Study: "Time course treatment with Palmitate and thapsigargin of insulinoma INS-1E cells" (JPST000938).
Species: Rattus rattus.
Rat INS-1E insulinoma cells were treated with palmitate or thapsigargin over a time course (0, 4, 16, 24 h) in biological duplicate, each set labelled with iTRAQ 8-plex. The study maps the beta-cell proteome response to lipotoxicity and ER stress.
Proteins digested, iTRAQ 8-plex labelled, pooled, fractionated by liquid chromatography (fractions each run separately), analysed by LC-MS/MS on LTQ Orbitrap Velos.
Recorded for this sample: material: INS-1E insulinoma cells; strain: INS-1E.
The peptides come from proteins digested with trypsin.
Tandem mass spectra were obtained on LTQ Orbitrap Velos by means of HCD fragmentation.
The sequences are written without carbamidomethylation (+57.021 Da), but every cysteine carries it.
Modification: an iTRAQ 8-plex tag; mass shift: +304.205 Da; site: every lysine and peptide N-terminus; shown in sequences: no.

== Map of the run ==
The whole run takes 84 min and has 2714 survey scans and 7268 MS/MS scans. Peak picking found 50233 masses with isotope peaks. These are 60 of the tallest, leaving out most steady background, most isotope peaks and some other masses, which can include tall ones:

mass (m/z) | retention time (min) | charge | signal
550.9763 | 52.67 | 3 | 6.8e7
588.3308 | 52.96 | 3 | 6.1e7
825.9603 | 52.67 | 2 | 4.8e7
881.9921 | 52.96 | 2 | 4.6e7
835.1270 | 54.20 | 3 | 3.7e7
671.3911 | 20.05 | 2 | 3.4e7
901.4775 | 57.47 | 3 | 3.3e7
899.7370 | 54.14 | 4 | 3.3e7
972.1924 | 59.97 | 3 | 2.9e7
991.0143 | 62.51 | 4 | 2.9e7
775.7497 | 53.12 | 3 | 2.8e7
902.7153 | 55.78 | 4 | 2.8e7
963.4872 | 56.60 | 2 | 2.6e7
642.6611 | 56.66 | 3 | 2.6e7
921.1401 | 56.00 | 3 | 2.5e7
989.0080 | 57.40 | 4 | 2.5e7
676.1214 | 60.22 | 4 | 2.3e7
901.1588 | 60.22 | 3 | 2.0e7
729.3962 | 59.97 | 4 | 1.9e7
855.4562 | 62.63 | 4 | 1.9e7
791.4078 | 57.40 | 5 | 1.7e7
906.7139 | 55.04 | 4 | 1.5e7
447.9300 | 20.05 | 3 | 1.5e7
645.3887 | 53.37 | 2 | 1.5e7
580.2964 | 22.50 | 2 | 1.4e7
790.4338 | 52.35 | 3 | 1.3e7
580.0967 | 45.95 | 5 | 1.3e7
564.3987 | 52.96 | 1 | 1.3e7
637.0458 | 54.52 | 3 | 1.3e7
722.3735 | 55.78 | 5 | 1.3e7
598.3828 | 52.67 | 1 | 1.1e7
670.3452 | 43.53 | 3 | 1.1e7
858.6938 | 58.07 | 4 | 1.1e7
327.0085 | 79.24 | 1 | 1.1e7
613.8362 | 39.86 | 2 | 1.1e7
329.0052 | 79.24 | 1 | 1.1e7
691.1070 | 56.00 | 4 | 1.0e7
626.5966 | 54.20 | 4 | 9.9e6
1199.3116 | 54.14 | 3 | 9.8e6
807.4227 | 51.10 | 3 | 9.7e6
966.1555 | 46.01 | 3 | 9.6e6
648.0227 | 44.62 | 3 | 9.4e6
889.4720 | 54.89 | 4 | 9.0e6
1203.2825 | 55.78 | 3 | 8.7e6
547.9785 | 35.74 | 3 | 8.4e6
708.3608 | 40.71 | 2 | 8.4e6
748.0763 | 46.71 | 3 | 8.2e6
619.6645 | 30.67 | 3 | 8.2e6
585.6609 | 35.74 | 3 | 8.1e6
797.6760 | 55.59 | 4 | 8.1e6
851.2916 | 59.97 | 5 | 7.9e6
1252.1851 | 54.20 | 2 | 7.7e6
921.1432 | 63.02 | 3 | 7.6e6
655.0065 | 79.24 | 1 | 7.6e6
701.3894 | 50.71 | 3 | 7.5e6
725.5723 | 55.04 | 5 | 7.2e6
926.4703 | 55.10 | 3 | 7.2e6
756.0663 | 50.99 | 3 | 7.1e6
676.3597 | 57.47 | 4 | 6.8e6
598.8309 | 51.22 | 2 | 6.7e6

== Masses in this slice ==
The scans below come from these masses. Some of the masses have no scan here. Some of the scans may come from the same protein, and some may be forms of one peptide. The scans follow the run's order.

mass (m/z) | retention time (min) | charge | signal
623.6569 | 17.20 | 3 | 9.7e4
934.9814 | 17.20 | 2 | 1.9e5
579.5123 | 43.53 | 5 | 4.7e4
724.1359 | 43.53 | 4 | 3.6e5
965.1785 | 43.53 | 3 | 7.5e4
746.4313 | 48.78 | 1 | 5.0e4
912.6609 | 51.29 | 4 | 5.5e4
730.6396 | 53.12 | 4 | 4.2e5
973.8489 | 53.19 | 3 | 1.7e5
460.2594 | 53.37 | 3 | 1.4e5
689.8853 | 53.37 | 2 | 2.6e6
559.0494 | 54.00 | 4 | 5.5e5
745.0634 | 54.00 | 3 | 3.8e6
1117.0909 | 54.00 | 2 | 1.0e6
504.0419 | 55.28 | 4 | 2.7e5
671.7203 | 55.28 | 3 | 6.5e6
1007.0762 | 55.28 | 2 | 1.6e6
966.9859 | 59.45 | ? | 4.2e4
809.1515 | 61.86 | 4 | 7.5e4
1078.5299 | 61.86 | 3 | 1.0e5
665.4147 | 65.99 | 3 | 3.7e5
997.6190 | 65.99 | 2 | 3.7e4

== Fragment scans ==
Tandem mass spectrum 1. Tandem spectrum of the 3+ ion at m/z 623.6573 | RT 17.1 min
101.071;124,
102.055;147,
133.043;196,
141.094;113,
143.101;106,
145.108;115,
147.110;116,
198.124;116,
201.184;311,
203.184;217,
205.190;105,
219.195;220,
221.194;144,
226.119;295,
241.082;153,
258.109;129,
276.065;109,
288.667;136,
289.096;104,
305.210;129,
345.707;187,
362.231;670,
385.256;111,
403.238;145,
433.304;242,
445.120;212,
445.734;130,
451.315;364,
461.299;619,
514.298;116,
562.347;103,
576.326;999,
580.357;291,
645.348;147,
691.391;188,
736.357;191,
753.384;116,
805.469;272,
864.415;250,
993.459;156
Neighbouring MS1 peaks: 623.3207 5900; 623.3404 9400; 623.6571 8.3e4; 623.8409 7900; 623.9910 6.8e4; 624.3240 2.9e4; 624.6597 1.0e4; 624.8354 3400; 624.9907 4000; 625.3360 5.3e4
Identified fragments:
ion	m/z
imm Q	101.071
imm E	102.055
imm C(cam)	133.043
PQ-CO internal	198.124
PQ internal	226.119
QE internal	258.109
DC internal	276.065
CQ internal	289.096
intact tag	305.210
y3-H2O++	345.707
b1+	362.231
y4++	403.238
a2+	433.304
y1+	451.315
b2+	461.299
y2-H2O+	562.347
b3+	576.326
y2+	580.357
y3-NH3+	691.391
b4+	736.357
y4+	805.469
b5+	864.415
b6+	993.459
Interpretation: GVDCQEAPQEK (firm)

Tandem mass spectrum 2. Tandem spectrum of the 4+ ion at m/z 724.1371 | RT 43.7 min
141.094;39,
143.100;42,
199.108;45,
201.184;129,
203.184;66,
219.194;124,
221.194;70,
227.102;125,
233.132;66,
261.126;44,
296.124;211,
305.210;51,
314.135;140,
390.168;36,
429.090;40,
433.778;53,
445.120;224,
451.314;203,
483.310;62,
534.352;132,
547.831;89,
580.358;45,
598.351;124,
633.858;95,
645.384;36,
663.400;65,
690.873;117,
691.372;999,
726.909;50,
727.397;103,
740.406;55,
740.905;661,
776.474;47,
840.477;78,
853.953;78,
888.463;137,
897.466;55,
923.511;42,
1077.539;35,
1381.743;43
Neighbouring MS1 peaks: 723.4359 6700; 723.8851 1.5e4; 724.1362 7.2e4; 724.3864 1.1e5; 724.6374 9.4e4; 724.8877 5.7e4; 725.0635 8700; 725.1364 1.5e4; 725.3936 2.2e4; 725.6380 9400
Identified fragments:
ion	m/z
PE-CO internal	199.108
PE internal	227.102
IM(ox)-CO internal	233.132
IM(ox) internal	261.126
PES-H2O internal	296.124
intact tag	305.210
PES internal	314.135
M(ox)LE internal	390.168
b2++	433.778
y1+	451.314
b3++	483.310
y2-CH4SO+	534.352
b4++	547.831
y2+	598.351
b6++	633.858
y3-CH4SO+	663.400
b7++	691.372
y3+	727.397
b8++	740.905
y4-CH4SO+	776.474
y4+	840.477
b10++	853.953
b11-H2O++	888.463
b11++	897.466
y5-CH4SO+	923.511
b7+	1381.743
Interpretation: KEVEGDDVPESIM(ox)LEM(ox)K (firm)

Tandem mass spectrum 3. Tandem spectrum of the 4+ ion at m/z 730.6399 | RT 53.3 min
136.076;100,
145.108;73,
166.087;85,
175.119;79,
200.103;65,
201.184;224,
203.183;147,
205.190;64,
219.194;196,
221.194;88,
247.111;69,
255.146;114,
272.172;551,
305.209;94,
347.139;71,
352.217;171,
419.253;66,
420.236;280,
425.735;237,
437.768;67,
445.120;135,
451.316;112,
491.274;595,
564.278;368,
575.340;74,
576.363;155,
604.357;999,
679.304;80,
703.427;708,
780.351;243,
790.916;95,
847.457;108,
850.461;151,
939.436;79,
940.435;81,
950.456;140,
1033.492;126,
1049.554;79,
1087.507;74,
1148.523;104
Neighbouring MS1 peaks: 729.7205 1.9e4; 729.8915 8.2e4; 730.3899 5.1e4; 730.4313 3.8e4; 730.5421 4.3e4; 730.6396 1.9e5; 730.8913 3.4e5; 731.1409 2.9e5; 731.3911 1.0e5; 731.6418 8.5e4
Identified fragments:
ion	m/z
imm Y	136.076
y1+	175.119
AQ internal	200.103
VM(ox) internal	247.111
y2-NH3+	255.146
y2+	272.172
intact tag	305.209
M(ox)AQ internal	347.139
b1+	420.236
b2+	491.274
y4+	564.278
a3+	576.363
b3+	604.357
y5+	679.304
b4+	703.427
y6+	780.351
b5+	850.461
y8+	950.456
y9-CH4SO+	1033.492
b7+	1049.554
y10-CH4SO+	1148.523
Interpretation: DALVM(ox)AQILKDM(ox)GITDYEPR (firm)

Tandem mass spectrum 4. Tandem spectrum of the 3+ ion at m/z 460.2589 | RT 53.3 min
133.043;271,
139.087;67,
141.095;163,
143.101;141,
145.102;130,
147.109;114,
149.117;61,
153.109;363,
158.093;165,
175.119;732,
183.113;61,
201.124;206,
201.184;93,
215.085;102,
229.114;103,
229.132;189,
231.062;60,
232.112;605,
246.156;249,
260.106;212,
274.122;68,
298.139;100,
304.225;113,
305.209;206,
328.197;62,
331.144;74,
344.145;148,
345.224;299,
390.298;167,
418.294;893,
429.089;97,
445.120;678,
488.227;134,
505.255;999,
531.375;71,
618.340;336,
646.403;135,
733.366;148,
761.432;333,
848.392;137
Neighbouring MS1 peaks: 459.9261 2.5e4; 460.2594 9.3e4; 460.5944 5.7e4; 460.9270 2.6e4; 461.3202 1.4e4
Identified fragments:
ion	m/z
imm C(cam)	133.043
y1-NH3+	158.093
y1+	175.119
LD-CO internal	201.124
LD internal	229.114
y2-NH3+	229.132
DD internal	231.062
CV-CO internal	232.112
y2+	246.156
CV internal	260.106
IC internal	274.122
intact tag	305.209
y3-NH3+	328.197
CVA internal	331.144
LDD internal	344.145
y3+	345.224
a1+	390.298
b1+	418.294
y4-NH3+	488.227
y4+	505.255
b2+	531.375
y5+	618.340
b3+	646.403
y6+	733.366
b4+	761.432
y7+	848.392
Interpretation: ILDDICVAR (firm)

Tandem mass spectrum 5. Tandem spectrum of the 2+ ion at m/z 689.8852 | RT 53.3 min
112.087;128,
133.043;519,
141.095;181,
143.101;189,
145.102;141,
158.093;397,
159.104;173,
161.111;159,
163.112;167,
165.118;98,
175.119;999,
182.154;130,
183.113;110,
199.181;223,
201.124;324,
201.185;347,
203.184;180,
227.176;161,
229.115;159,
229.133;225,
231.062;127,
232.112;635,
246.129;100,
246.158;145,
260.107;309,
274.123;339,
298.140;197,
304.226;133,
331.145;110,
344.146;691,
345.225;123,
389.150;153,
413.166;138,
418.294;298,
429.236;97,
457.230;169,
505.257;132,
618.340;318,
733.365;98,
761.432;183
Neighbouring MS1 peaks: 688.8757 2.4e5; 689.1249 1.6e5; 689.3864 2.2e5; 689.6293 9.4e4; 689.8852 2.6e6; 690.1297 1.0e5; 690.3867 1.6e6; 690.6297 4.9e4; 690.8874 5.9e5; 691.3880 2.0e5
The same neutral mass as scan 4, at another charge and at about the same time. Recurring here: that scan's b1+, b4+, y1+, y2+, y3+, y4+, y5+ and y6+.
Identified fragments:
ion	m/z
imm R-NH3	112.087
imm C(cam)	133.043
y1-NH3+	158.093
y1+	175.119
y2-NH3+	229.133
y2+	246.158
CVA internal	331.145
LDD internal	344.146
y3+	345.225
DIC internal	389.150
b1+	418.294
LDDI internal	457.230
y4+	505.257
y5+	618.340
y6+	733.365
b4+	761.432
Interpretation: ILDDICVAR (firm)

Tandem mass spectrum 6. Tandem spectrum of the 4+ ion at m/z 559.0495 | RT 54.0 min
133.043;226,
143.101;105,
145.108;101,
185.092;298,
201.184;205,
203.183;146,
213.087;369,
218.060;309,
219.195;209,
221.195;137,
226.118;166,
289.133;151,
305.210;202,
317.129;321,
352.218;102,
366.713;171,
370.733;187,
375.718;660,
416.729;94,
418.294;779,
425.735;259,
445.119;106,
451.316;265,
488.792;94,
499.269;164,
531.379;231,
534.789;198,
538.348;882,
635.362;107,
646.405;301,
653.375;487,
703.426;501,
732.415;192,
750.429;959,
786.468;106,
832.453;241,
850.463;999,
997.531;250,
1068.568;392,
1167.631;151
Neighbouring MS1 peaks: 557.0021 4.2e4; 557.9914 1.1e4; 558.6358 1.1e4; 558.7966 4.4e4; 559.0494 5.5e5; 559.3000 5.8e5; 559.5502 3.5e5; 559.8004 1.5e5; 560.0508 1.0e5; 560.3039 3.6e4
Identified fragments:
ion	m/z
imm C(cam)	133.043
PD-CO internal	185.092
PD internal	213.087
CG internal	218.060
intact tag	305.210
VCG internal	317.129
y4-H2O++	366.713
y4++	375.718
b1+	418.294
y1+	451.316
b2+	531.379
y2+	538.348
y3-H2O+	635.362
b3+	646.405
y3+	653.375
b4+	703.426
y4-H2O+	732.415
y4+	750.429
b5-CH4SO+	786.468
b5-H2O+	832.453
b5+	850.463
b6+	997.531
b7+	1068.568
b8+	1167.631
Interpretation: ILDGM(ox)FAVCGVPDSK (firm)

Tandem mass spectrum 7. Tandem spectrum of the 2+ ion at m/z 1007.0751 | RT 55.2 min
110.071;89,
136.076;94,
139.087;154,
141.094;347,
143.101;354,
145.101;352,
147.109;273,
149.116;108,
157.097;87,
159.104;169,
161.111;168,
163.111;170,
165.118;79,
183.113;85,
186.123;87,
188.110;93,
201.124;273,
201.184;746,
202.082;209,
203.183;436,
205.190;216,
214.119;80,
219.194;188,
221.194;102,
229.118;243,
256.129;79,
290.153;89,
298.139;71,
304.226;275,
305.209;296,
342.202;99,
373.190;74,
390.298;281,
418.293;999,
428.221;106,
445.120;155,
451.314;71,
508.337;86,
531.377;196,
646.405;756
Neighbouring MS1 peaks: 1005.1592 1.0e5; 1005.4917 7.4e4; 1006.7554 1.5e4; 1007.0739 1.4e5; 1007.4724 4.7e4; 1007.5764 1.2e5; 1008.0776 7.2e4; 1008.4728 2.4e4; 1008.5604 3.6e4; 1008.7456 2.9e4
Identified fragments:
ion	m/z
intact tag	305.209
LDI internal	342.202
a1+	390.298
b1+	418.293
y1+	451.314
y2+	508.337
b2+	531.377
b3+	646.405
Interpretation: ILDISNVDLAM(ox)GK (good)

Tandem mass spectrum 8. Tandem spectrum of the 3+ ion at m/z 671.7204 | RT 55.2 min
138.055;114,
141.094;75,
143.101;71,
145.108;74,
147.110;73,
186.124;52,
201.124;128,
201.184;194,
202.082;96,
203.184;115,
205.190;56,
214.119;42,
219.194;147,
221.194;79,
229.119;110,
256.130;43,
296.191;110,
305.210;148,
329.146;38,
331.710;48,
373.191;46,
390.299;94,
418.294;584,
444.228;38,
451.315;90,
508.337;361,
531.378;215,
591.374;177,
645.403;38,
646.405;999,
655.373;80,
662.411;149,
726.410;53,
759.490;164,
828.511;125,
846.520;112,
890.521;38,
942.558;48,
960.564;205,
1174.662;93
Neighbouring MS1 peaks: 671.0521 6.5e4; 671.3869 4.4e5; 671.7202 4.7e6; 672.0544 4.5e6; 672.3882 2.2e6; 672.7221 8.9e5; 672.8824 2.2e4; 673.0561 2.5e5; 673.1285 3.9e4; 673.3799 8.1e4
Same neutral mass as scan 7, at another charge and at about the same time. Shared peaks include scan 7's b1+, b2+, b3+, y1+ and y2+.
Identified fragments:
ion	m/z
NV-CO internal	186.124
IS internal	201.124
SN internal	202.082
NV internal	214.119
LD internal	229.119
intact tag	305.210
NVD internal	329.146
a1+	390.299
b1+	418.294
y1+	451.315
y2+	508.337
b2+	531.378
y3-CH4SO+	591.374
b3+	646.405
y3+	655.373
y4-CH4SO+	662.411
y4+	726.410
b4+	759.490
b5-H2O+	828.511
b5+	846.520
y6-CH4SO+	890.521
b6-H2O+	942.558
b6+	960.564
b8+	1174.662
Interpretation: ILDISNVDLAM(ox)GK (firm)

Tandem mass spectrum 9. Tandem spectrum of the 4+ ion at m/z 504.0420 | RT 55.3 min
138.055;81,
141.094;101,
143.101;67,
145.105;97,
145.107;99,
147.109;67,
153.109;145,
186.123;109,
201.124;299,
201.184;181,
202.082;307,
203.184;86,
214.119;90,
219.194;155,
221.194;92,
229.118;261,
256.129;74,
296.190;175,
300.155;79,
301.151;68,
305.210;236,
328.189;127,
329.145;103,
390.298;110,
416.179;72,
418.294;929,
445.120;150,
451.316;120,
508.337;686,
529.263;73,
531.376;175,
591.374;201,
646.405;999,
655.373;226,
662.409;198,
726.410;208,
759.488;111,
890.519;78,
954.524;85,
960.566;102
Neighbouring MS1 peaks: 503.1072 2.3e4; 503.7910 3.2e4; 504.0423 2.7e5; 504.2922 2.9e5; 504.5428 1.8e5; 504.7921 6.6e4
The same neutral mass as scan 8, in a different charge state and at about the same time. Recurring here: scan 8's b2+, b3+, b4+, b6+, y1+, y2+, y3+ and y4+.
Identified fragments:
ion	m/z
NV-CO internal	186.123
IS internal	201.124
SN internal	202.082
NV internal	214.119
LD internal	229.118
y3-CH4SO++	296.190
DLA internal	300.155
SNV internal	301.151
intact tag	305.210
y3++	328.189
NVD internal	329.145
a1+	390.298
SNVD internal	416.179
b1+	418.294
y1+	451.316
y2+	508.337
b2+	531.376
y3-CH4SO+	591.374
b3+	646.405
y3+	655.373
y4-CH4SO+	662.409
y4+	726.410
b4+	759.488
y6-CH4SO+	890.519
y6+	954.524
b6+	960.566
Interpretation: ILDISNVDLAM(ox)GK (firm)

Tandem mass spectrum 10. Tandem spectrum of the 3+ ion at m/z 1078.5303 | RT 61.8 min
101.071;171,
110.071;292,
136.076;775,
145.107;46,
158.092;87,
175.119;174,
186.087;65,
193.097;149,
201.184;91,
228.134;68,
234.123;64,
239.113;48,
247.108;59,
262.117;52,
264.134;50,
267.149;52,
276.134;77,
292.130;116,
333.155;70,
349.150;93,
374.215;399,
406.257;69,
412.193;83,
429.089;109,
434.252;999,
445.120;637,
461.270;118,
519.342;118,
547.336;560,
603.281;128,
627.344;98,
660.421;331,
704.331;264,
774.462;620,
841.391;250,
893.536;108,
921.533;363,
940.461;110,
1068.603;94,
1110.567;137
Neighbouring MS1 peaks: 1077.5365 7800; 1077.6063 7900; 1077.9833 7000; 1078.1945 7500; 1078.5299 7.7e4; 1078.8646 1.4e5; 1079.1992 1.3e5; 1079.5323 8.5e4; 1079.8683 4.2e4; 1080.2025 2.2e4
Identified fragments:
ion	m/z
imm Q	101.071
imm H	110.071
imm Y	136.076
y1-NH3+	158.092
y1+	175.119
QG internal	186.087
LN internal	228.134
NF-CO internal	234.123
HT internal	239.113
NF internal	262.117
YQ-CO internal	264.134
FQ internal	276.134
YQ internal	292.130
FQG internal	333.155
QGY internal	349.150
y3+	374.215
a1+	406.257
y7-H2O++	412.193
b1+	434.252
a2+	519.342
b2+	547.336
y5+	603.281
b3+	660.421
y6+	704.331
b4+	774.462
y7+	841.391
a5+	893.536
b5+	921.533
y8+	940.461
b6+	1068.603
y10+	1110.567
Interpretation: EILNFFQGYQYATEDGLVHTNDQAR (firm)

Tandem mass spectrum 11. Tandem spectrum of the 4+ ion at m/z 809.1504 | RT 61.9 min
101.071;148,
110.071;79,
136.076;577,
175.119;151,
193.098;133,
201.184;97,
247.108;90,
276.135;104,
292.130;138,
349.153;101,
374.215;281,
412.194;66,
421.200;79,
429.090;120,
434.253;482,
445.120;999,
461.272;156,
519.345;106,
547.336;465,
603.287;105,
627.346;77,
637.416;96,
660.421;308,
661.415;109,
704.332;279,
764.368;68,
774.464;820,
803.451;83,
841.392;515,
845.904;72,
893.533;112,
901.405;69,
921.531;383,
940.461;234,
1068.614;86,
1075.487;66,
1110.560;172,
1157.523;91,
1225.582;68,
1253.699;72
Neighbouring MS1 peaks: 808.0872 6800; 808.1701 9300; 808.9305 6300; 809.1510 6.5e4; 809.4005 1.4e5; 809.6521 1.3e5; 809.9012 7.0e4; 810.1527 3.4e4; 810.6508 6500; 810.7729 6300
Same neutral mass as scan 10, at another charge and at about the same time. Shared peaks include that scan's b6+, y1+, y3+, y5+, y6+, y7+, y8+ and y10+.
Identified fragments:
ion	m/z
imm Q	101.071
imm H	110.071
imm Y	136.076
y1+	175.119
FQ internal	276.135
YQ internal	292.130
QGY internal	349.153
y3+	374.215
y7-H2O++	412.194
y7++	421.200
b1+	434.253
a2+	519.345
b2+	547.336
y5+	603.287
b3+	660.421
b3+ isotope	661.415
y6+	704.332
b4+	774.464
y7+	841.392
a5+	893.533
b5+	921.531
y8+	940.461
b6+	1068.614
y10+	1110.560
y11+	1225.582
b8+	1253.699
Interpretation: EILNFFQGYQYATEDGLVHTNDQAR (firm)

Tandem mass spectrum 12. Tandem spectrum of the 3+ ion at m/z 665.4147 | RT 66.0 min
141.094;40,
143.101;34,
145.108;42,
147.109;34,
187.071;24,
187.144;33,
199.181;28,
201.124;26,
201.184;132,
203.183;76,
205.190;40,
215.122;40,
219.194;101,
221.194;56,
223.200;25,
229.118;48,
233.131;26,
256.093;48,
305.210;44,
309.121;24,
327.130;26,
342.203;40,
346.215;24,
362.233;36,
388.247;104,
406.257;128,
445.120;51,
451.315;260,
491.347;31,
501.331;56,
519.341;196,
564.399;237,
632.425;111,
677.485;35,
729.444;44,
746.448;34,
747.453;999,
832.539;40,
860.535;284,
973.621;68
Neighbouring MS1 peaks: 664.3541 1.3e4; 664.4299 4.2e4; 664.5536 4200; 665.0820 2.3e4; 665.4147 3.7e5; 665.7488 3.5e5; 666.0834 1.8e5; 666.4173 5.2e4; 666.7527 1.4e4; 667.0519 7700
Identified fragments:
ion	m/z
AD internal	187.071
LD-CO internal	201.124
LD internal	229.118
intact tag	305.210
LLD internal	342.203
b1+	406.257
y1+	451.315
a2+	491.347
b2-H2O+	501.331
b2+	519.341
y2+	564.399
b3+	632.425
y3+	677.485
b4-H2O+	729.444
b4+	747.453
a5+	832.539
b5+	860.535
b6+	973.621
Interpretation: TLLDILADGTILK (firm)

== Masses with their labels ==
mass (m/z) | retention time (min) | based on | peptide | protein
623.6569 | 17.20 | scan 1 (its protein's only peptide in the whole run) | GVDCQEAPQEK | Atrx (rests on one peptide)
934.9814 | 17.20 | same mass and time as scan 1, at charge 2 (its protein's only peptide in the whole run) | GVDCQEAPQEK | Atrx (rests on one peptide)
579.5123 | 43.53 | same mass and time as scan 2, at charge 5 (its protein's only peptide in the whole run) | KEVEGDDVPESIM(ox)LEM(ox)K | Hnrnpul2 (rests on one peptide)
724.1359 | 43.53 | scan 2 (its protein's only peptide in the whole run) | KEVEGDDVPESIM(ox)LEM(ox)K | Hnrnpul2 (rests on one peptide)
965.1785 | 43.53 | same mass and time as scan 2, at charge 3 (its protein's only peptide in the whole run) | KEVEGDDVPESIM(ox)LEM(ox)K | Hnrnpul2 (rests on one peptide)
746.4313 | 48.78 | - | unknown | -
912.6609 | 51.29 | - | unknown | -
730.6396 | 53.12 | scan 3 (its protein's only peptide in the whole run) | DALVM(ox)AQILKDM(ox)GITDYEPR | Taf9b (rests on one peptide)
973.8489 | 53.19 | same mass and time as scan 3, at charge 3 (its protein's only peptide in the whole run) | DALVM(ox)AQILKDM(ox)GITDYEPR | Taf9b (rests on one peptide)
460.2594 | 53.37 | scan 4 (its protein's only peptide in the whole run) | ILDDICVAR | Kars1 (rests on one peptide)
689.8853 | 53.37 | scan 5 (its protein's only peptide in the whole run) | ILDDICVAR | Kars1 (rests on one peptide)
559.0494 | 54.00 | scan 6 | ILDGM(ox)FAVCGVPDSK | Hars1
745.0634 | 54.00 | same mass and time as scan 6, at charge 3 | ILDGM(ox)FAVCGVPDSK | Hars1
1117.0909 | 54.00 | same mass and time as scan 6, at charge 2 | ILDGM(ox)FAVCGVPDSK | Hars1
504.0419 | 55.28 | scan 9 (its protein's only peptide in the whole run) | ILDISNVDLAM(ox)GK | Timm44 (rests on one peptide)
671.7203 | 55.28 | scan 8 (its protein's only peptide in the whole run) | ILDISNVDLAM(ox)GK | Timm44 (rests on one peptide)
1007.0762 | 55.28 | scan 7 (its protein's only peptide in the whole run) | ILDISNVDLAM(ox)GK | Timm44 (rests on one peptide)
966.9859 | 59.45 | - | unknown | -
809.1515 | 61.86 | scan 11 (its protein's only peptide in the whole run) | EILNFFQGYQYATEDGLVHTNDQAR | Esrp1 (rests on one peptide)
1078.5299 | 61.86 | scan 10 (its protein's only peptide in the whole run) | EILNFFQGYQYATEDGLVHTNDQAR | Esrp1 (rests on one peptide)
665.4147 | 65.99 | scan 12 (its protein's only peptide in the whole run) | TLLDILADGTILK | Exd2 (rests on one peptide)
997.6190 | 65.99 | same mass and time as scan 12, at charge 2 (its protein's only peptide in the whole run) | TLLDILADGTILK | Exd2 (rests on one peptide)